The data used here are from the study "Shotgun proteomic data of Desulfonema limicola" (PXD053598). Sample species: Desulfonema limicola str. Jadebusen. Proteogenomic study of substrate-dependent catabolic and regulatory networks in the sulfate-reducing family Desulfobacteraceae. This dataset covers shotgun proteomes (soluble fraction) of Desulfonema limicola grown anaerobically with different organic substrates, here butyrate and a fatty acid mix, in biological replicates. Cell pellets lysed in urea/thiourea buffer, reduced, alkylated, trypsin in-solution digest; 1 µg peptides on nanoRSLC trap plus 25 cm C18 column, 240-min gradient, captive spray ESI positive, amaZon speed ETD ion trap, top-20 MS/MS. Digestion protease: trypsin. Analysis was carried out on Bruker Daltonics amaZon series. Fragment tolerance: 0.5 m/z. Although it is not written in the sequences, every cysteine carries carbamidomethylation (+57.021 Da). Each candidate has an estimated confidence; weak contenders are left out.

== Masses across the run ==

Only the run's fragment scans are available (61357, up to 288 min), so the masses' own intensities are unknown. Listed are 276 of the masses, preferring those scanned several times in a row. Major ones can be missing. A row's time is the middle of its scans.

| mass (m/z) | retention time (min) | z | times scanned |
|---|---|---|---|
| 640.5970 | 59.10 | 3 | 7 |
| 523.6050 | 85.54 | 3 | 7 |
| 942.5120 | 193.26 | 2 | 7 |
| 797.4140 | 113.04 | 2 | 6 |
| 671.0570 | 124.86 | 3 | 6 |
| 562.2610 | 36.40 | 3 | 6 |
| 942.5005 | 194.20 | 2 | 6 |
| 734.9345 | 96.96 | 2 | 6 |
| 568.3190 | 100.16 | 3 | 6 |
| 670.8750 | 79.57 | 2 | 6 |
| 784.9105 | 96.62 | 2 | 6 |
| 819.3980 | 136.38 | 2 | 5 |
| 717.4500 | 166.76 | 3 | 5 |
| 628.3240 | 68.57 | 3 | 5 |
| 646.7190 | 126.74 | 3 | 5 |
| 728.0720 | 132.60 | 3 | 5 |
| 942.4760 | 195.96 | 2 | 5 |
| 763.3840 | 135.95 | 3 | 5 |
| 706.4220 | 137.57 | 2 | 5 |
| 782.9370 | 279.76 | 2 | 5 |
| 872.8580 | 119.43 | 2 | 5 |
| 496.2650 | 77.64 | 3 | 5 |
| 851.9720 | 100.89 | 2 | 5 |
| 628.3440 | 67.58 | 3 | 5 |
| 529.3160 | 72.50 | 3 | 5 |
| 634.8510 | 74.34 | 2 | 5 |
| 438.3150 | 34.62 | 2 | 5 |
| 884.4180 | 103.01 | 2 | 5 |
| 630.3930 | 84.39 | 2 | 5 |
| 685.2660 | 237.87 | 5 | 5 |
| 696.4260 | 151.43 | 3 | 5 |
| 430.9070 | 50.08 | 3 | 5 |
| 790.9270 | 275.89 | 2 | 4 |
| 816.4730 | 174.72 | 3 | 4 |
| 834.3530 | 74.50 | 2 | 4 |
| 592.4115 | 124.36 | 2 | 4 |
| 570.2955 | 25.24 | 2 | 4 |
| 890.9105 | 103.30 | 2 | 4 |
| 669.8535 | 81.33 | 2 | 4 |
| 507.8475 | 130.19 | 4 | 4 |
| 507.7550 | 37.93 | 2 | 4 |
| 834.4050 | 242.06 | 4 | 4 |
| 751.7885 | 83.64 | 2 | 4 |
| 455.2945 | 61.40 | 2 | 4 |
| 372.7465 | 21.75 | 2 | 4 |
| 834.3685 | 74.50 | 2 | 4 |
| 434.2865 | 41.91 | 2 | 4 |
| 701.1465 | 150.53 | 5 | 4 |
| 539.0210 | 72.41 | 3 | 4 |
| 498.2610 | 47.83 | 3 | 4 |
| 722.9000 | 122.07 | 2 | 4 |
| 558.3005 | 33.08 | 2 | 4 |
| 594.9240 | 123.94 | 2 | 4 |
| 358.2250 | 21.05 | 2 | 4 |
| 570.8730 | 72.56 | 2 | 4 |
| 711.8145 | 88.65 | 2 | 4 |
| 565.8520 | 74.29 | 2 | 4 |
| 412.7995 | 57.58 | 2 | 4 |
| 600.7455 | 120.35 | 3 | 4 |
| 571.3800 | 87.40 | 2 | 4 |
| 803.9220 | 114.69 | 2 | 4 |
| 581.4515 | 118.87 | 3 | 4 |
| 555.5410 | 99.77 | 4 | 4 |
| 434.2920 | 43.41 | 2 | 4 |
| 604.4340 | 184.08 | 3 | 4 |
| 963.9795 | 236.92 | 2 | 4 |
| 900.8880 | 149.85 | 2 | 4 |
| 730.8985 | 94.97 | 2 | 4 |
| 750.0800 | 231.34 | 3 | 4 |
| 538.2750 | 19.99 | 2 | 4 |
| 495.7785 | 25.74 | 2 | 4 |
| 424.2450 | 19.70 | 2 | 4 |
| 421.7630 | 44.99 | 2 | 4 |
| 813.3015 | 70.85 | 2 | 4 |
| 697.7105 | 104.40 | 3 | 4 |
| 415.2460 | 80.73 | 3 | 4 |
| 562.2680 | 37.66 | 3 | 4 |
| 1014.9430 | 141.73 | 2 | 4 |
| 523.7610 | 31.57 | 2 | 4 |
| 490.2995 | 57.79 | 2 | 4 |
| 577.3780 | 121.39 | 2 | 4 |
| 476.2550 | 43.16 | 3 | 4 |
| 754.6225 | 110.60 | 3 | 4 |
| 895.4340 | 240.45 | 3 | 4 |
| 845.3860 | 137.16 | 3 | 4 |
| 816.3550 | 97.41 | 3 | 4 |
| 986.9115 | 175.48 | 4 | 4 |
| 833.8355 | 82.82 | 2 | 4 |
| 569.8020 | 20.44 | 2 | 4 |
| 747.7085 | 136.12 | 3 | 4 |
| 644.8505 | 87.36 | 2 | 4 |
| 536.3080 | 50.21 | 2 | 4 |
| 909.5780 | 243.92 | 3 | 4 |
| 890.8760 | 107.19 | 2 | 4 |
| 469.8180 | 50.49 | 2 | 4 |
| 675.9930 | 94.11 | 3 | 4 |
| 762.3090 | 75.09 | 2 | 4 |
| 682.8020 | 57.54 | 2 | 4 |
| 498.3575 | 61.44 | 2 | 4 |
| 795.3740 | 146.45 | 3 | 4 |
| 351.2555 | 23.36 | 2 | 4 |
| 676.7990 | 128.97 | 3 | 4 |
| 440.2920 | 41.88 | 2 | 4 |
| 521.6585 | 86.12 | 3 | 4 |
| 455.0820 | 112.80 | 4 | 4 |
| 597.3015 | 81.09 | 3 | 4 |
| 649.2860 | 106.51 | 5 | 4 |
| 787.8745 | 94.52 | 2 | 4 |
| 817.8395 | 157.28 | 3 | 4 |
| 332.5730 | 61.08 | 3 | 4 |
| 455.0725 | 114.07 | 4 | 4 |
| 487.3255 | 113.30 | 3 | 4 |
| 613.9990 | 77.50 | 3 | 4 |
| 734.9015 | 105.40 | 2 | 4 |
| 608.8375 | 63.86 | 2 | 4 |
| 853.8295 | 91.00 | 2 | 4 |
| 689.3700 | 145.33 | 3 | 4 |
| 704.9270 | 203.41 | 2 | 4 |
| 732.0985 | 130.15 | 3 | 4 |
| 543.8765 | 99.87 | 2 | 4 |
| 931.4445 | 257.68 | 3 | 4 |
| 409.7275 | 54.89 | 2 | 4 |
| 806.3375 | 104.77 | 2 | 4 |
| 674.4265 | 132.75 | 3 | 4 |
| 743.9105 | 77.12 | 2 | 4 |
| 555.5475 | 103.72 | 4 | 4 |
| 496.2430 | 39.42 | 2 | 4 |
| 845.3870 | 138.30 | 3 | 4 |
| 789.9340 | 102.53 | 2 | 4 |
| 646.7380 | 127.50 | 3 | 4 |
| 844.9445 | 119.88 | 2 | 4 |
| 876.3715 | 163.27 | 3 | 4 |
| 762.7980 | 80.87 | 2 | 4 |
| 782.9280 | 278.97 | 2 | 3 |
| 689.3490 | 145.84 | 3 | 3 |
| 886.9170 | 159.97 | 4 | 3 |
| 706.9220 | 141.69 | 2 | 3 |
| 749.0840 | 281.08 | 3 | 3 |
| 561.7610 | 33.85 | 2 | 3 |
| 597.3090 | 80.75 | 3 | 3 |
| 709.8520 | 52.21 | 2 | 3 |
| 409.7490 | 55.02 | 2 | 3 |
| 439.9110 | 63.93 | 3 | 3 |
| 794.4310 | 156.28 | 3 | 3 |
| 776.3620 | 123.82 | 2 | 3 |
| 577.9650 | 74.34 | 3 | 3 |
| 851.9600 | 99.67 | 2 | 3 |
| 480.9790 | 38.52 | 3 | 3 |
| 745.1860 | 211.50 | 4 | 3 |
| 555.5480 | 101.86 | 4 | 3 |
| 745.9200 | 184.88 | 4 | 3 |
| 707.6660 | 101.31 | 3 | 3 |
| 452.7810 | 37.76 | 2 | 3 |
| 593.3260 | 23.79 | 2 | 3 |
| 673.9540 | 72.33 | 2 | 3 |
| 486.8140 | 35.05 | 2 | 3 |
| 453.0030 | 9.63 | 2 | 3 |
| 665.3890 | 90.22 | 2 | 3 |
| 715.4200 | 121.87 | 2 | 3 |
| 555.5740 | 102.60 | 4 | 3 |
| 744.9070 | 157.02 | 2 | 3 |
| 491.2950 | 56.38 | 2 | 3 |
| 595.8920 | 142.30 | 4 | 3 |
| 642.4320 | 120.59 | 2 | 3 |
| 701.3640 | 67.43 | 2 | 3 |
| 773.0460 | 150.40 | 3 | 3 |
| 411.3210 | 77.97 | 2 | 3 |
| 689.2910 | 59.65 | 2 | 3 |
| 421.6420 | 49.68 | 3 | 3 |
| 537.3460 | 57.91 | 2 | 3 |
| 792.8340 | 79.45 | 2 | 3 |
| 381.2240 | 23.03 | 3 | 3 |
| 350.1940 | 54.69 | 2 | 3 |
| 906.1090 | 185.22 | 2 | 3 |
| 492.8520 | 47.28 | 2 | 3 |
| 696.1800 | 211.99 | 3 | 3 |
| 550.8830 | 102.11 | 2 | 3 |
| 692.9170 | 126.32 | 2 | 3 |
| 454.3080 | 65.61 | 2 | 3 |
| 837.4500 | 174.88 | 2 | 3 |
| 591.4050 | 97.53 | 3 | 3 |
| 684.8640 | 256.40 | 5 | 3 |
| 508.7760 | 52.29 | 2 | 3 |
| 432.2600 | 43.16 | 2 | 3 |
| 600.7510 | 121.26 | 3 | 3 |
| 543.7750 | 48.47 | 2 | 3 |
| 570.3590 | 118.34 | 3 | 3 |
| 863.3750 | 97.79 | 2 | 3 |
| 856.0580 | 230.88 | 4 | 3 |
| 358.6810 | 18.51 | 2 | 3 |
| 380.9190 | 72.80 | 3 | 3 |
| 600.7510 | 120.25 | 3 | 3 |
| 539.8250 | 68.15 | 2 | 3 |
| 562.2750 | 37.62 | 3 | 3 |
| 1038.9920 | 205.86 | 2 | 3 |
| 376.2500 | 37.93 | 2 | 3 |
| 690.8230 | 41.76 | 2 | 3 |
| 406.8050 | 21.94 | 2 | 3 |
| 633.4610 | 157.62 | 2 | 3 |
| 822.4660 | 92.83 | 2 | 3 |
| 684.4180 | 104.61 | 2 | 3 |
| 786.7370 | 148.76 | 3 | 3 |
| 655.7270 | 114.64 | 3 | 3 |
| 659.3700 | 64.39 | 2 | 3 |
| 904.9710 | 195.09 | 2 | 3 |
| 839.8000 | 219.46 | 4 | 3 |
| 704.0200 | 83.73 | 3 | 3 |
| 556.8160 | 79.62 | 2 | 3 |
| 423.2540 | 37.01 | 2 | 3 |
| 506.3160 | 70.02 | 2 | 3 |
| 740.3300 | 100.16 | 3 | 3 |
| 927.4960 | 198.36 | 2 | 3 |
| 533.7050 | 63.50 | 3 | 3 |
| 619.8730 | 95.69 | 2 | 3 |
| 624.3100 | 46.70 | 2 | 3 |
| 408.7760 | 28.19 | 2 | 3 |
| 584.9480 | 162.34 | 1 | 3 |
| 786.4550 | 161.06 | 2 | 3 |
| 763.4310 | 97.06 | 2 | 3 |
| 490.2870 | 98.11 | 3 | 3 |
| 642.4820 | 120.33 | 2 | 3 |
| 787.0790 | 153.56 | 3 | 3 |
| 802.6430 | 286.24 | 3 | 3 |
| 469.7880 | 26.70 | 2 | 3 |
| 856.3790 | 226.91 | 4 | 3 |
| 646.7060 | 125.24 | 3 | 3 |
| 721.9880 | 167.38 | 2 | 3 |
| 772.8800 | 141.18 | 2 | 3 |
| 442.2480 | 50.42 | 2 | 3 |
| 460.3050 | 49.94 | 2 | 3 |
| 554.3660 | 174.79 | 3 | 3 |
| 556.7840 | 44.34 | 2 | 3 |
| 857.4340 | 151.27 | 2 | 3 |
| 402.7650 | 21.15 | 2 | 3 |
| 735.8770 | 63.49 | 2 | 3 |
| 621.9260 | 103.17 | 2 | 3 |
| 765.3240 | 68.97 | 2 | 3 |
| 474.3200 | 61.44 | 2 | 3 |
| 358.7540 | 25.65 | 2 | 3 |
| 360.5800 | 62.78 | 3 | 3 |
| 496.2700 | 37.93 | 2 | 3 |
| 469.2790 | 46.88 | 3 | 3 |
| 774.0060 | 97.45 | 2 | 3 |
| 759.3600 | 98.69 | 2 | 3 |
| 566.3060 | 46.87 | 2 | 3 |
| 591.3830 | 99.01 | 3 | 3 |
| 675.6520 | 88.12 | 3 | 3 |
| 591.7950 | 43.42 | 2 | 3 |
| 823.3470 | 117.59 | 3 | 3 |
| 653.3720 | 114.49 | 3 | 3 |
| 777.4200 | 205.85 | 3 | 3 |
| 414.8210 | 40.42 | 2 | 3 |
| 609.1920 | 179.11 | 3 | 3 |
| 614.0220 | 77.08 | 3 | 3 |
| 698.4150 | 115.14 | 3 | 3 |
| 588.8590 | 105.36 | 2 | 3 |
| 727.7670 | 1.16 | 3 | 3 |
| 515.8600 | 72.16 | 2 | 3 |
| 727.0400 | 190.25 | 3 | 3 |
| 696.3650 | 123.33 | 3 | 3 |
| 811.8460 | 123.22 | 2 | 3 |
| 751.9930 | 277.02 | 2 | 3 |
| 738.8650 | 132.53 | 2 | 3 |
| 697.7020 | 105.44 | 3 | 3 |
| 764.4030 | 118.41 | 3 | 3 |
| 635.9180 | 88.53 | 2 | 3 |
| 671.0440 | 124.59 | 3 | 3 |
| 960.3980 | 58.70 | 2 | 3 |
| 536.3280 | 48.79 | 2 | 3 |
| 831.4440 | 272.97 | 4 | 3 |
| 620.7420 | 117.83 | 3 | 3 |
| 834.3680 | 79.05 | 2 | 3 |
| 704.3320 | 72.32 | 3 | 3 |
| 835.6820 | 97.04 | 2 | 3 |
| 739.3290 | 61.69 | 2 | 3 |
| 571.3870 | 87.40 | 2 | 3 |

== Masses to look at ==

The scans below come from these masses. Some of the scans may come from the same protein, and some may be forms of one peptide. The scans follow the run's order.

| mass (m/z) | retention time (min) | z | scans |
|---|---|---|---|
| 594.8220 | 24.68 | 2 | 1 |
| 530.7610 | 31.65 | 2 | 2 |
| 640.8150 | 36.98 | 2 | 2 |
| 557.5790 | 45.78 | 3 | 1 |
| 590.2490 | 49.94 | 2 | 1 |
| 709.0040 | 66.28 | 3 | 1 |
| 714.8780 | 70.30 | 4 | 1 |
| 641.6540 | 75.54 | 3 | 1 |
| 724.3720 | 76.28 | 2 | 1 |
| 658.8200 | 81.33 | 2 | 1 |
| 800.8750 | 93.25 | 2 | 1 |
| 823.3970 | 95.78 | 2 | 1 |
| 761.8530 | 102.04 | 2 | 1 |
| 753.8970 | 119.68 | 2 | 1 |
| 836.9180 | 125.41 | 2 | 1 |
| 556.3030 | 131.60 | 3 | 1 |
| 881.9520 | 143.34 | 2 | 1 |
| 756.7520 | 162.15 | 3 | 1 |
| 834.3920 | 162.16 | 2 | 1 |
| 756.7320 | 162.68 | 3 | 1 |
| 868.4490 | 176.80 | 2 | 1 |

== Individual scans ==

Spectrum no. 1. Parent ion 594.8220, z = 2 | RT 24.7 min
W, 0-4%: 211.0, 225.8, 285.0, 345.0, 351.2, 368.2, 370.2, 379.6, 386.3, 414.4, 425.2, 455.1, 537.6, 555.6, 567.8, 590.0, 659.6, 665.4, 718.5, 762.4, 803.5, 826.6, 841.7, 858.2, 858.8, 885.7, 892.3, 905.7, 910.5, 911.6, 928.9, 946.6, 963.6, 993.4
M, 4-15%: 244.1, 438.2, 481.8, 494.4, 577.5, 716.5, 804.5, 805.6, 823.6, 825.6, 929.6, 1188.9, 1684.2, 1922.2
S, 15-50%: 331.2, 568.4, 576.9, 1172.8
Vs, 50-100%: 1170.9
Candidate peptides:
* QVGTSGQTVSPK	probable, 90%
Peak annotations:
ion	m/z
y2	244.1
y3	331.2
y6	659.6
y7	716.5
y8	803.5
b3	285.0
b4	386.3
b2-17	211.0
b4-18	368.2
b5-18	455.1

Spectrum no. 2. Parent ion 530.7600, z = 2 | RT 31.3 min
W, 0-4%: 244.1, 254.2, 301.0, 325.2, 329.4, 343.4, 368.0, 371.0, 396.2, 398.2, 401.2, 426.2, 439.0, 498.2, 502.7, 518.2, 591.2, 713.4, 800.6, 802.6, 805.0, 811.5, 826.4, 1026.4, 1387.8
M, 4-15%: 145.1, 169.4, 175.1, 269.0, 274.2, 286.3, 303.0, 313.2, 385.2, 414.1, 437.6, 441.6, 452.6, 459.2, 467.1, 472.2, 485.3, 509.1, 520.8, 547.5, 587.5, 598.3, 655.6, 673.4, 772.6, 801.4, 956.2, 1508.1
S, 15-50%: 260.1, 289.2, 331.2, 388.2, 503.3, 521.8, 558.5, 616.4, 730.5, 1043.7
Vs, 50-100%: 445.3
Candidate peptides:
* SGDAGDIGVNR	confident, 99%
Peak annotations:
ion	m/z
y1	175.1
y2	289.2
y4	445.3
y5	558.5
y7	730.5
y8	801.4
y8^2	401.2
b2	145.1
b3	260.1
b4	331.2
b6	503.3
b7	616.4
b9	772.6
y7-17	713.4
b4-18	313.2
b6-18	485.3
b7-18	598.3
a4	303.0
y3 or b5	388.2
y6-18 or b8-18	655.6
y6 or b8	673.4
p-18^2	521.8

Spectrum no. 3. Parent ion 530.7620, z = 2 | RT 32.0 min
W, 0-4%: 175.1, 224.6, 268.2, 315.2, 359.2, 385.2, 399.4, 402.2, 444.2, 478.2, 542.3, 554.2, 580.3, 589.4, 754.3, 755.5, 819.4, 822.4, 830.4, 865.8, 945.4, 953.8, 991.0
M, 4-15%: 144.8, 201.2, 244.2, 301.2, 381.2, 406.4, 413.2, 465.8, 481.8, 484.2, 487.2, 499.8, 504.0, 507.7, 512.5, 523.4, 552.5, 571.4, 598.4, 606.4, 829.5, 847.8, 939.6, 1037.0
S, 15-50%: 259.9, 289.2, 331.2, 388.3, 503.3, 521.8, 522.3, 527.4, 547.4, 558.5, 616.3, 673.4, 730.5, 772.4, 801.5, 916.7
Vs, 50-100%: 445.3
Same precursor as scan 2. The peaks in common include scan 2's b7, b9, y1, y2, y4, y5, y7 and y8.
Candidate peptides:
* SGDAGDIGVNR	confident, 99%
Peak annotations:
ion	m/z
y1	175.1
y2	289.2
y3	388.3
y4	445.3
y5	558.5
y6	673.4
y7	730.5
y8	801.5
y9	916.7
b4	331.2
b6	503.3
b7	616.3
b9	772.4
b7-18	598.4
b9-18	754.3
p-18^2	521.8

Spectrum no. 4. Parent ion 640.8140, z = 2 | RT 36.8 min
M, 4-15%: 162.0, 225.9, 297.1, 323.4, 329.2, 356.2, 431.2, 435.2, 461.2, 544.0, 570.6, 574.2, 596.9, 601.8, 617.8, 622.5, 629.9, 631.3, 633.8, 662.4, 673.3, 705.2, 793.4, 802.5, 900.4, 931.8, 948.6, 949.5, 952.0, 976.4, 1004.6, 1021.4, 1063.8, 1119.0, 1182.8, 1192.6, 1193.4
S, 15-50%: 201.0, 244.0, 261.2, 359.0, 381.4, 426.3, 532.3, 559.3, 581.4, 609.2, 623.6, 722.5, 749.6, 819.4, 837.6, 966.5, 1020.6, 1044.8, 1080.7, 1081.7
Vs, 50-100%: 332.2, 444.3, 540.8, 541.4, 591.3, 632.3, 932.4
Candidate peptides:
* VTNEDNYIANK	confident, 99%
Peak annotations:
ion	m/z
y2	261.2
y3	332.2
y6	722.5
y7	837.6
y8	966.5
y9	1080.7
y9^2	540.8
y10^2	591.3
b4	444.3
b5	559.3
b6	673.3
b8	949.5
b9	1020.6
y8-18	948.6
b4-18	426.3
b7-17	819.4

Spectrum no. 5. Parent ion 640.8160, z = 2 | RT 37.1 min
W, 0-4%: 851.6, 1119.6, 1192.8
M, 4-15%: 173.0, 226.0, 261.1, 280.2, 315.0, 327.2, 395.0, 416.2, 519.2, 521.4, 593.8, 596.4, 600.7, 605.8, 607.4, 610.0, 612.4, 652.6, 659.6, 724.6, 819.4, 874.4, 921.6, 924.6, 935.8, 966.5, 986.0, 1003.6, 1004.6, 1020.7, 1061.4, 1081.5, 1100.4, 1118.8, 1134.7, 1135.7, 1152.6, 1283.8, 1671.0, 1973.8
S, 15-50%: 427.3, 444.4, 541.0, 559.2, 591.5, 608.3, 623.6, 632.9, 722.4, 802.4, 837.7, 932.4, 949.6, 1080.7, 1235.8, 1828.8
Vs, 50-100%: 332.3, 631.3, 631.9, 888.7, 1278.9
Same precursor as scan 4 and at about the same time. Recurring here: scan 4's y2, y3, y6, y7, y8, y9, y9^2 and y10^2.
Candidate peptides:
* VTNEDNYIANK	confident, 99%
Peak annotations:
ion	m/z
y2	261.1
y3	332.3
y5	608.3
y6	722.4
y7	837.7
y8	966.5
y9	1080.7
y9^2	541.0
y10^2	591.5
b4	444.4
b5	559.2
b8	949.6
b9	1020.7
b10	1134.7
b4-17	427.3
b8-17	932.4
b9-17	1003.6
a4	416.2
a8	921.6
b7-17 or y7-18	819.4
p-18^2	631.3

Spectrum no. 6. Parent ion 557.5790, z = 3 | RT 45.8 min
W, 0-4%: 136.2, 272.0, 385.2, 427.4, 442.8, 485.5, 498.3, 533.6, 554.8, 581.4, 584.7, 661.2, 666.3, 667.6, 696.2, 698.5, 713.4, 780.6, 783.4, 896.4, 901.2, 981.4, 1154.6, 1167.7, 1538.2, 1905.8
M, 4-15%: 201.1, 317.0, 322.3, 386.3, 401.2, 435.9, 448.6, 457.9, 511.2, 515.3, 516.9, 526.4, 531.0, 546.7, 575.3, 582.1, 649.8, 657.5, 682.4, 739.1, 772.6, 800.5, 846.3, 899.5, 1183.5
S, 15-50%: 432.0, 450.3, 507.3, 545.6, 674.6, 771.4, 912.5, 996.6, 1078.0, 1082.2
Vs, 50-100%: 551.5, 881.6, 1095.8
Candidate peptides:
* THSNESGSVNDGYFR at M+1	confident, 98%
Peak annotations:
ion	m/z
y2	322.3
y3	485.5
y4^2	272.0
y5	657.5
y6	771.4
y6^2	386.3
y7^2	435.9
b7	713.4
b8	800.5
b9	899.5
b9^2	450.3
b10^2	507.3
b13^2	674.6
b8-17	783.4
b9-18	881.6
b10-18^2	498.3
y9-18 or b10-17	996.6
Y immonium	136.2

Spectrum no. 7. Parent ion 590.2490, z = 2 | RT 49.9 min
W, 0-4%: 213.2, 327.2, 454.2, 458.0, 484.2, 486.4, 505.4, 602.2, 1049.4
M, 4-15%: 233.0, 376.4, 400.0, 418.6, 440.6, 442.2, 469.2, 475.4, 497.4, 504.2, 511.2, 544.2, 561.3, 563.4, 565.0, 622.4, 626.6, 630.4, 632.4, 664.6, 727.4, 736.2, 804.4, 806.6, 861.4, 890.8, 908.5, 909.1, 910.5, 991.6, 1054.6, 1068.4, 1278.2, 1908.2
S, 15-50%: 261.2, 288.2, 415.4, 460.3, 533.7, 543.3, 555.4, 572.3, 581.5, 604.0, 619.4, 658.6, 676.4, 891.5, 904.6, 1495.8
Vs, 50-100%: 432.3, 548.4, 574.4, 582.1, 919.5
Candidate peptides:
* IFDQDECPR	confident, 99%
Peak annotations:
ion	m/z
y3	432.3
y4	561.3
y5	676.4
y6	804.4
y7	919.5
y7^2	460.3
y8^2	533.7
b2	261.2
b3	376.4
b4	504.2
b5	619.4
b7	908.5
y3-17	415.4
y4-18	543.3
y8-17	1049.4
b4-18	486.4
b5-17	602.2
b7-17	891.5
p-18^2	581.5
y4-18 iso1	544.2

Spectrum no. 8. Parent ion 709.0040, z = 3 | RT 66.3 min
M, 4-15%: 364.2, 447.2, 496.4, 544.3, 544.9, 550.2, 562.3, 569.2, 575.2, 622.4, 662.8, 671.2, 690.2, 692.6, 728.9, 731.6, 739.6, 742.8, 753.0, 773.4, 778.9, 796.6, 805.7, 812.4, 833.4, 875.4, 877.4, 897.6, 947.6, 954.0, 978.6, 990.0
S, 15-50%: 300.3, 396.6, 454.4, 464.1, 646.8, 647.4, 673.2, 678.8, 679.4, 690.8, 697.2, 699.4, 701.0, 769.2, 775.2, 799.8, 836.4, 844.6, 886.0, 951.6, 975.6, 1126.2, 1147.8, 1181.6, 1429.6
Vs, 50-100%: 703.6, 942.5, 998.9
Candidate peptides:
* KIIVDTYGGQGSHGGGCFSGK	confident, 99%
Peak annotations:
ion	m/z
y8	769.2
y14^2	646.8
y16^2	778.9
y17^2	836.4
y18^2	886.0
y19^2	942.5
y20^2	998.9
b4	454.4
b5	569.2
b7	833.4
b9	947.6
b13^2	678.8
b17^2	844.6
b20^2 or y20-18^2	990.0

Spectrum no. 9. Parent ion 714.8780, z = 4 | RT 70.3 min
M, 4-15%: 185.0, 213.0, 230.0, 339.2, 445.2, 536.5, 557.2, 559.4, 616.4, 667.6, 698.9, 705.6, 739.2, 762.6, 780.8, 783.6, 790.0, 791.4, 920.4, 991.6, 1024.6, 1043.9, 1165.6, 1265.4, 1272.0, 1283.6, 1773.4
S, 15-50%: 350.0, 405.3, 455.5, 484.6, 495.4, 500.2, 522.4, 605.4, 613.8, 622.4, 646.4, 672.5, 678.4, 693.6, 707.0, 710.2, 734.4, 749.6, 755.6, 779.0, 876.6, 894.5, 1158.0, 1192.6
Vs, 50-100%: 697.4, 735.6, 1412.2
Candidate peptides: none found

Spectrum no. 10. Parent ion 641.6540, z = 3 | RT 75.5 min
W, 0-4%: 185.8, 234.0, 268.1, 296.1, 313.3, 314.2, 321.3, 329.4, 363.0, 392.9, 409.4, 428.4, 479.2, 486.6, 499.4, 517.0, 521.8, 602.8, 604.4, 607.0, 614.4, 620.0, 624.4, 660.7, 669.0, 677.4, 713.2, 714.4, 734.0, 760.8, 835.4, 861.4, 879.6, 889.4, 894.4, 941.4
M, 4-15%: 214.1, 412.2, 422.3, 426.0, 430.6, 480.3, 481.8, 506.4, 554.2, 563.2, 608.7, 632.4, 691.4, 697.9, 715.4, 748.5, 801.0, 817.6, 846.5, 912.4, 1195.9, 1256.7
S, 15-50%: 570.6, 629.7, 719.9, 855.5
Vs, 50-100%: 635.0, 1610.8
Candidate peptides:
* VNVN[+0.9840]GGSVALGHPIGASGCR	probable, 95%
Peak annotations:
ion	m/z
y4	479.2
y8	817.6
y8^2	409.4
y10^2	506.4
y12	1195.9
y14^2	691.4
y15^2	719.9
y16^2	748.5
y17	1610.8
y18^2	855.5
y18^3	570.6
y19^3	608.7
b2	214.1
b3	313.3
b4	428.4
y18-18^2	846.5
b3-17	296.1

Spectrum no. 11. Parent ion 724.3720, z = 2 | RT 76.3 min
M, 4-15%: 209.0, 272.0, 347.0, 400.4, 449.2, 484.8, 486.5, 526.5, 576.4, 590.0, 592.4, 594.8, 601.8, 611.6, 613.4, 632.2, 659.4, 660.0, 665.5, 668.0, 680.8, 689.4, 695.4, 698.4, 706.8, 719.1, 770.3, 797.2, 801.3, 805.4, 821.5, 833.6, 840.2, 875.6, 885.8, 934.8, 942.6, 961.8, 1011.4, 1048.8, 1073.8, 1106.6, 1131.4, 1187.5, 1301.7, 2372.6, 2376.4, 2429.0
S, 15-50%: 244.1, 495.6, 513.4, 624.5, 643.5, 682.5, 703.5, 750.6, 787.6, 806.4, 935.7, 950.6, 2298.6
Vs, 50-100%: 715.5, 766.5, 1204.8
Candidate peptides:
* AQVTIEYENGVPK	confident, 99%
Peak annotations:
ion	m/z
y2	244.1
y6	643.5
y7	806.4
y8	935.7
b5	513.4
b7	805.4
b8	934.8
b11	1204.8
b12	1301.7
b5-18	495.6
b6-18	624.5
b7-18	787.6
b11-17	1187.5
p-18^2	715.5

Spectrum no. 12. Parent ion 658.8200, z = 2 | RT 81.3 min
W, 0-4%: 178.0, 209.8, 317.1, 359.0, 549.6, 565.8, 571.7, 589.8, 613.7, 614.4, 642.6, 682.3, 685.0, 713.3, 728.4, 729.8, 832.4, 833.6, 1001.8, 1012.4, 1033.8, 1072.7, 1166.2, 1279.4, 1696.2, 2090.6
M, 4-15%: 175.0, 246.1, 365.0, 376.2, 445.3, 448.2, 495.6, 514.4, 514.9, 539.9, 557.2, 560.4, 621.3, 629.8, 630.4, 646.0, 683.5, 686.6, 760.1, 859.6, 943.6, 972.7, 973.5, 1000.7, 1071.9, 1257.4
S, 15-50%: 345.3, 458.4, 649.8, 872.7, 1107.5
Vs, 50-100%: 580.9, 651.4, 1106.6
Candidate peptides:
* GVCGADADIIVAR	confident, 99%
Peak annotations:
ion	m/z
y1	175.0
y2	246.1
y3	345.3
y4	458.4
y5	571.7
y6	686.6
y8	872.7
y9	943.6
y10	1000.7
y11^2	580.9
y12^2	630.4
b3	317.1
b5	445.3
b6	560.4
b9	859.6
b10	972.7
b11	1071.9
y12-18^2	621.3
b8-18	728.4
p-18^2	649.8
y10 iso1	1001.8
b11 iso1	1072.7

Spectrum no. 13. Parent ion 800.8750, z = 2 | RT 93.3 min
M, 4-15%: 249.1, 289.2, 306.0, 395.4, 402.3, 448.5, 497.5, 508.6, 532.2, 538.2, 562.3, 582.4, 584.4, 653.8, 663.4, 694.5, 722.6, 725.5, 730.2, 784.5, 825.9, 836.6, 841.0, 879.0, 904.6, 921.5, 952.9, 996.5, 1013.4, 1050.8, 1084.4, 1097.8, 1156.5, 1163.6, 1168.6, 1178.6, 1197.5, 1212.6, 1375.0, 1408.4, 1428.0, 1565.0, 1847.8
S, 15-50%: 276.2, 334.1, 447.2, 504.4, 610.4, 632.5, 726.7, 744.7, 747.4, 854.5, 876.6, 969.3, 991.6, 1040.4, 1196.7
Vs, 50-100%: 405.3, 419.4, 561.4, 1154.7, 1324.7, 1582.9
Candidate peptides:
* IYGIYDEDAGVETR	confident, 99%
Peak annotations:
ion	m/z
y2	276.2
y3	405.3
y4	504.4
y5	561.4
y6	632.5
y7	747.4
y8	876.6
y9	991.6
y10	1154.7
y12	1324.7
y13^2	744.7
b3	334.1
b4	447.2
b5	610.4
b6	725.5
b7	854.5
b9	1040.4
b11	1196.7
y12-18^2	653.8
b7-18	836.6
b11-18	1178.6
a4	419.4
a5	582.4
a11	1168.6
y5 iso1	562.3
b11 iso1	1197.5

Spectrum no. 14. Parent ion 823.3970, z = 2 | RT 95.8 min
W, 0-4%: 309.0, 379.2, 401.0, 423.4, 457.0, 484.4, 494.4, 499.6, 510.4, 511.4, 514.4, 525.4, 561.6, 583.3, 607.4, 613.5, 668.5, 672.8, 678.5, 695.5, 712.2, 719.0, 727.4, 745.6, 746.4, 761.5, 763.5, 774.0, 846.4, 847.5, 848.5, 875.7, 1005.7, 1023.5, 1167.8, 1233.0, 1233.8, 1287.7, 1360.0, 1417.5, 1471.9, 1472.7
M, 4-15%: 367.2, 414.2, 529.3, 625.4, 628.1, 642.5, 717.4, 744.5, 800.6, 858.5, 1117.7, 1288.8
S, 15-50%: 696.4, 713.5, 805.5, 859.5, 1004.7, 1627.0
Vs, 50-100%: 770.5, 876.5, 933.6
Candidate peptides:
* IDNADLAYPNAEAIR	confident, 99%
Peak annotations:
ion	m/z
y7	770.5
y8	933.6
y9	1004.7
y10	1117.7
b4	414.2
b5	529.3
b6	642.5
b7	713.5
b8	876.5
b12	1287.7
b14	1471.9
b6-17	625.4
b7-18	695.5
b7-17	696.4
b8-18	858.5
b8-17	859.5
a8	848.5
y9 iso1	1005.7

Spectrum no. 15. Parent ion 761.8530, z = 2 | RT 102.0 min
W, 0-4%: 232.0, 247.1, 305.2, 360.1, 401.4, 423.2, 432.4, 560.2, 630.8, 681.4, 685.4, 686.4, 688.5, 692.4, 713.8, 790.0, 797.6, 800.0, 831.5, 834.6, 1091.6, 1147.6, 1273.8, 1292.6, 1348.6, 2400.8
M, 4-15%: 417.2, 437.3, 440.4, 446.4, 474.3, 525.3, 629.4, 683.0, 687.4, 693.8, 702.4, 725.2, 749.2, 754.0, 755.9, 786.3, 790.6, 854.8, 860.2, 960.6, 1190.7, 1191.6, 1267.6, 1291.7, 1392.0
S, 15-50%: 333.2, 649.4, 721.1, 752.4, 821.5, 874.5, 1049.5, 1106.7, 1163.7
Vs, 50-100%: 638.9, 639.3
Candidate peptides:
* FVIGGPMGDCGVTGR	confident, 99%
Peak annotations:
ion	m/z
y3	333.2
y4	432.4
y6	649.4
y8	821.5
y10	1049.5
y10^2	525.3
y11	1106.7
y12	1163.7
y13^2	638.9
b2	247.1
b4	417.2
b5	474.3
b7	702.4
b9	874.5
b11	1091.6
b12	1190.7
b13	1291.7
b14	1348.6
b7-17	685.4
a5	446.4
p-18^2	752.4
b13 iso1	1292.6

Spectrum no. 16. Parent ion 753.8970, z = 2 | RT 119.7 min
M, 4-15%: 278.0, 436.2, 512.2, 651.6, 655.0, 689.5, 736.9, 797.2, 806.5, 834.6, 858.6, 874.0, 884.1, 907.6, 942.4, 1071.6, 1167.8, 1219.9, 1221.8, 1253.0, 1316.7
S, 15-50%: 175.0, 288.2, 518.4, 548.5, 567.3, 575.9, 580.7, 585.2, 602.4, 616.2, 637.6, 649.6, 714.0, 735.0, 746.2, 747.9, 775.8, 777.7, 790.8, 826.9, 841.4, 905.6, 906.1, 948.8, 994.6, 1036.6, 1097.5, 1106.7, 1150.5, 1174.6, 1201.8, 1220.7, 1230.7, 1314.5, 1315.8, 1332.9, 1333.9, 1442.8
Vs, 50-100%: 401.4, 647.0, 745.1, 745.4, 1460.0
Candidate peptides:
* TLAANMQQTFLIR	confident, 99%
Peak annotations:
ion	m/z
y3	401.4
y4	548.5
y5	649.6
y6	777.7
y7	905.6
y8	1036.6
y9^2	575.9
y10	1221.8
y11^2	647.0
b6	602.4
b8	858.6
b10	1106.7
b11	1219.9
b12	1332.9
b11-18	1201.8
b12-17	1315.8
p-18^2	745.1
b12-17 iso1	1316.7
b12 iso1	1333.9

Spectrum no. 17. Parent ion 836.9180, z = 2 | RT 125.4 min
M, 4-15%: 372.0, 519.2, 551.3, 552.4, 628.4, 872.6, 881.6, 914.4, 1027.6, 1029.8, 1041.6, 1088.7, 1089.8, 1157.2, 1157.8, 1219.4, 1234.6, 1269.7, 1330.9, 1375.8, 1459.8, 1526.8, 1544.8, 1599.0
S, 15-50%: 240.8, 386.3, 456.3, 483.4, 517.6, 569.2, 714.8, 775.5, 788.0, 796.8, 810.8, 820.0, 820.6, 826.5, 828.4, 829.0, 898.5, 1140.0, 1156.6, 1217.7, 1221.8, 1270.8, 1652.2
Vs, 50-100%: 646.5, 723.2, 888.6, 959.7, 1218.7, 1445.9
Candidate peptides:
* VENIEEALEELKEK	confident, 99%
Peak annotations:
ion	m/z
y4	517.6
y5	646.5
y6	775.5
y7	888.6
y8	959.7
y9	1088.7
y10	1217.7
y11	1330.9
y12^2	723.2
b4	456.3
b8	898.5
b9	1027.6
b10	1156.6
b11	1269.7
b13	1526.8
b8-17	881.6
p-18^2	828.4

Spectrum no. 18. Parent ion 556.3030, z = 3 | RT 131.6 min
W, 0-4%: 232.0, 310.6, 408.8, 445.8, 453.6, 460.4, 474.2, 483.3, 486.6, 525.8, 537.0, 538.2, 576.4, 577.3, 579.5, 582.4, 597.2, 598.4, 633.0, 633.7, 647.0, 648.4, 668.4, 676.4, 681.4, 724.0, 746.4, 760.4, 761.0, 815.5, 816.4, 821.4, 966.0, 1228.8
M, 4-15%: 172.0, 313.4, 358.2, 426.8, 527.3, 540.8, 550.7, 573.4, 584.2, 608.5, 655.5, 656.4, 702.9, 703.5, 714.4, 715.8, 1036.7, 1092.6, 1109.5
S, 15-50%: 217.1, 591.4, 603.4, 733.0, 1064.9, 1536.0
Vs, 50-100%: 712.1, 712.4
Candidate peptides:
* MILKPGPDLVGNVWK	confident, 99%
Peak annotations:
ion	m/z
y5	603.4
y7	815.5
y11^2	591.4
y12^2	655.5
y13^2	712.1
y14	1536.0
b3	358.2
b4	486.6
b8^2	426.8
b9^2	483.3
b10	1064.9
b14^2	761.0
a2 or y3^2	217.1
p-18^3	550.7

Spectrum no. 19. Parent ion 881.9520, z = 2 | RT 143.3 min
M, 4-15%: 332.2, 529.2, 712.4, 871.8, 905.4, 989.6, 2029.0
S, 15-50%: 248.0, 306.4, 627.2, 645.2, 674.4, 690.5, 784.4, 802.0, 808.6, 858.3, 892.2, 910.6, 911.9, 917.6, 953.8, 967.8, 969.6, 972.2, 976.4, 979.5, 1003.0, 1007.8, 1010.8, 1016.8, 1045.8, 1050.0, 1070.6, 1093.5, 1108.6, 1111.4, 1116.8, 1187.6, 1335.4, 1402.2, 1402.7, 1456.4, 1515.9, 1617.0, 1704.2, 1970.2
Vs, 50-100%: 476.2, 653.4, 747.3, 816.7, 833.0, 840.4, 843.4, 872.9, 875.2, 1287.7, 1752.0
Candidate peptides:
* FIEVVEAEVGDVDITK	confident, 98%
Peak annotations:
ion	m/z
y2	248.0
y4	476.2
y6	690.5
y7	747.3
y15^2	808.6
b8	917.6
b12	1287.7
b13	1402.7
b14	1515.9
b15	1617.0
p-18^2	872.9

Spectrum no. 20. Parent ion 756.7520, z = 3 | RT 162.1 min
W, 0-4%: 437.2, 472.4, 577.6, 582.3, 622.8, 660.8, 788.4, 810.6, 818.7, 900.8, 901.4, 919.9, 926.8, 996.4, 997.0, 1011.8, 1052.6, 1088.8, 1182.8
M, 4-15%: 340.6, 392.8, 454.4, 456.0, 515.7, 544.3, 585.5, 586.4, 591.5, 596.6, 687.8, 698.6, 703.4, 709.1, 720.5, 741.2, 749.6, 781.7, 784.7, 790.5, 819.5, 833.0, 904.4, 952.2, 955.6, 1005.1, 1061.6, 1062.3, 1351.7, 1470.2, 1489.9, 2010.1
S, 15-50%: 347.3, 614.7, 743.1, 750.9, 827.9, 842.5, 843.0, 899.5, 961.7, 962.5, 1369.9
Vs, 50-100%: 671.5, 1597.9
Candidate peptides:
* GSITLIPHNTFGMDLGPGLSIK	confident, 99%
Peak annotations:
ion	m/z
y3	347.3
y6	614.7
y7	671.5
y8	784.7
y8^2	392.8
y9	899.5
y11^2	544.3
y16^2	842.5
y18^2	955.6
y20^3	709.1
b5	472.4
b6	585.5
b11^2	591.5
b13	1369.9
b14^2	743.1
b15	1597.9
b16^2	827.9
b19^2	961.7
b20^2	1005.1
b21^2	1061.6
y6-18	596.6
b5-18	454.4
b13-18	1351.7
b15-18^2	790.5
b21-18^2	1052.6
p-18^3	750.9

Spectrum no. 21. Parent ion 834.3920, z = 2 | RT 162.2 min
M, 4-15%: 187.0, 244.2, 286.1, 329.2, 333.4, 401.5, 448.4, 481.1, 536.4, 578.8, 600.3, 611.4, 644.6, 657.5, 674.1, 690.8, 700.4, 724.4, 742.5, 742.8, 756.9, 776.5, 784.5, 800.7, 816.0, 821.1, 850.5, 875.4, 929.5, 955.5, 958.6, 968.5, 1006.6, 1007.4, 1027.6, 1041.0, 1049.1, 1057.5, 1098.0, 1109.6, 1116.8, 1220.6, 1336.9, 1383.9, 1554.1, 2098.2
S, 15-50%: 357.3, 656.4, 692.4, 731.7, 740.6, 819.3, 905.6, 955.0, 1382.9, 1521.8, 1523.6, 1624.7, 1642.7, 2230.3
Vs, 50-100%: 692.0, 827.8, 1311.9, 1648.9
Candidate peptides:
* DAVAPVFEDLYDSVK	confident, 99%
Peak annotations:
ion	m/z
y3	333.4
y4	448.4
y5	611.4
y6	724.4
y8	968.5
y11	1311.9
y11^2	656.4
y12	1382.9
y12^2	692.0
b2	187.0
b3	286.1
b4	357.3
b7	700.4
b10	1057.5
b11	1220.6
b14	1521.8
b6-17	536.4
a4	329.2
y12 iso1	1383.9

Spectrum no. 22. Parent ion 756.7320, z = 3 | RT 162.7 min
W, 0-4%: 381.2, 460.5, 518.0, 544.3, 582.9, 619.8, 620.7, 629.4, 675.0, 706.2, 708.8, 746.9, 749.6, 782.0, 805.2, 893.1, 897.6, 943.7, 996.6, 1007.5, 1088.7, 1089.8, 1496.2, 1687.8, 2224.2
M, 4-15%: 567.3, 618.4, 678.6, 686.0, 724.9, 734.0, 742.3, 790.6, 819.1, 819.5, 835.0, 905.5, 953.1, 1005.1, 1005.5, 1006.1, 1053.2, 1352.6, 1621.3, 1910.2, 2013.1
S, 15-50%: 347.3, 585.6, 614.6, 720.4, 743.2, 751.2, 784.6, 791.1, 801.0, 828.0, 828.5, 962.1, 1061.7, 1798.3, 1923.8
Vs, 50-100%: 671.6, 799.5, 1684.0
Same precursor as scan 20. Shared peaks include scan 20's b16^2, b20^2, b21^2, y3, y6, y7, y8 and y11^2.
Candidate peptides:
* GSITLIPHNTFGMDLGPGLSIK	confident, 99%
Peak annotations:
ion	m/z
y3	347.3
y4	460.5
y6	614.6
y7	671.6
y8	784.6
y11^2	544.3
y16	1684.0
y18	1910.2
y19^2	1006.1
b6	585.6
b10^2	518.0
b12^2	619.8
b14^2	743.2
b15^2	799.5
b16^2	828.0
b20^2	1005.1
b21^2	1061.7
b14-18^2	734.0
b15-18^2	790.6
b16-18^2	819.1
p-18^3	751.2

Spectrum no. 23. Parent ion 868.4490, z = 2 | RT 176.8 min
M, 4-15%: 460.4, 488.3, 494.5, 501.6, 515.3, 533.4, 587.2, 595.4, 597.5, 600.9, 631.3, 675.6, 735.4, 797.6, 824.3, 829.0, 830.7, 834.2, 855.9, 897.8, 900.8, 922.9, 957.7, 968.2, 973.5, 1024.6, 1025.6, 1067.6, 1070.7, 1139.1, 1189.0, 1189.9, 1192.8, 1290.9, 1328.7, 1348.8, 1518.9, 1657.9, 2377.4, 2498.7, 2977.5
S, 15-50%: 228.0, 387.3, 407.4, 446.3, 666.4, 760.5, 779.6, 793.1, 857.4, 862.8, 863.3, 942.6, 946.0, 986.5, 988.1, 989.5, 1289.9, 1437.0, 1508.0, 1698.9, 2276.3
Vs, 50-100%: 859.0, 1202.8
Candidate peptides:
* VQAFSPYYLATSFLK at M+1	confident, 99%
Peak annotations:
ion	m/z
y3	407.4
y4	494.5
y5	595.4
y6	666.4
y7	779.6
y8	942.6
y10	1202.8
y11	1289.9
y12	1437.0
y13	1508.0
b2	228.0
b4	446.3
b5	533.4
b12	1328.7
b5-18	515.3
p-18^2	859.0
y11 iso1	1290.9

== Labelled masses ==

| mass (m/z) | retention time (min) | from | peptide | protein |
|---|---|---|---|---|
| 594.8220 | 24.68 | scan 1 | QVGTSGQTVSPK | etfA1 |
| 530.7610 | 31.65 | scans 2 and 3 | SGDAGDIGVNR | etfA1 |
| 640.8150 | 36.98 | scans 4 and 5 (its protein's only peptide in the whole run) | VTNEDNYIANK | Formate dehydrogenase domain-containing protein (A0A975GEL8) (rests on one peptide) |
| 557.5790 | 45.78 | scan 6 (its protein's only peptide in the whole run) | THSNESGSVNDGYFR at M+1 | Uncharacterized protein (A0A975BDL5) (rests on one peptide) |
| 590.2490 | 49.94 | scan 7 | IFDQDECPR | atoB |
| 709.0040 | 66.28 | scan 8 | KIIVDTYGGQGSHGGGCFSGK | metK2 |
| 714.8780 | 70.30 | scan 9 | unassigned | - |
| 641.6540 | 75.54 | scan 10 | VNVN[+0.9840]GGSVALGHPIGASGCR | atoB |
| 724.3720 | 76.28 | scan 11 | AQVTIEYENGVPK | metK2 |
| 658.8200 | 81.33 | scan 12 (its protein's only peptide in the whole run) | GVCGADADIIVAR | cooS (rests on one peptide) |
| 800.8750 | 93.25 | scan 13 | IYGIYDEDAGVETR | Alkyl hydroperoxide reductase C (A0A975BC65) |
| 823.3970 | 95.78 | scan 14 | IDNADLAYPNAEAIR | etfA1 |
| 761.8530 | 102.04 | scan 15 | FVIGGPMGDCGVTGR | metK2 |
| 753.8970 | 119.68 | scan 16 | TLAANMQQTFLIR | Rhodanese-like domain-containing protein (A0A975B7S6) |
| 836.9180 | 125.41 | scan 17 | VENIEEALEELKEK | mce |
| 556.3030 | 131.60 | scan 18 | MILKPGPDLVGNVWK | Alkyl hydroperoxide reductase C (A0A975BC65) |
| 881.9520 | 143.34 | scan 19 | FIEVVEAEVGDVDITK | etfA1 |
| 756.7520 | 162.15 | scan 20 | GSITLIPHNTFGMDLGPGLSIK | etfA1 |
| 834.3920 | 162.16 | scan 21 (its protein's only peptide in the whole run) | DAVAPVFEDLYDSVK | ilvC (rests on one peptide) |
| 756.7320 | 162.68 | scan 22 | GSITLIPHNTFGMDLGPGLSIK | etfA1 |
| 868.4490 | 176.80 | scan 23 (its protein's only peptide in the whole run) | VQAFSPYYLATSFLK at M+1 | Uncharacterized protein (A0A975BDL5) (rests on one peptide) |

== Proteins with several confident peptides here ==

- Scans 1, 2, 3, 14, 19, 20 and 22: 5 peptides of Electron transfer flavoprotein, subunit alpha (etfA1, A0A975B9G1). These scans cover residues 61-75, 85-106, 174-184, 186-201 and 249-260 of its 319 residues.
- Scans 6 and 23: 2 peptides of Uncharacterized protein (dnl_57820, A0A975BDL5). These scans cover residues 359-388 of its 862 residues.
- Scans 7 and 10: 2 peptides of Acetyl-CoA acetyltransferase (atoB, A0A975GI95). These scans cover residues 213-221 and 337-356 of its 391 residues.
- Scans 8, 11 and 15: 3 peptides of S-adenosylmethionine synthase (metK2, A0A975BC01). These scans cover residues 170-182 and 234-269 of its 388 residues.
- Scans 13 and 18: 2 peptides of Alkyl hydroperoxide reductase C (dnl_49420, A0A975BC65). These scans cover residues 40-53 and 109-123 of its 132 residues.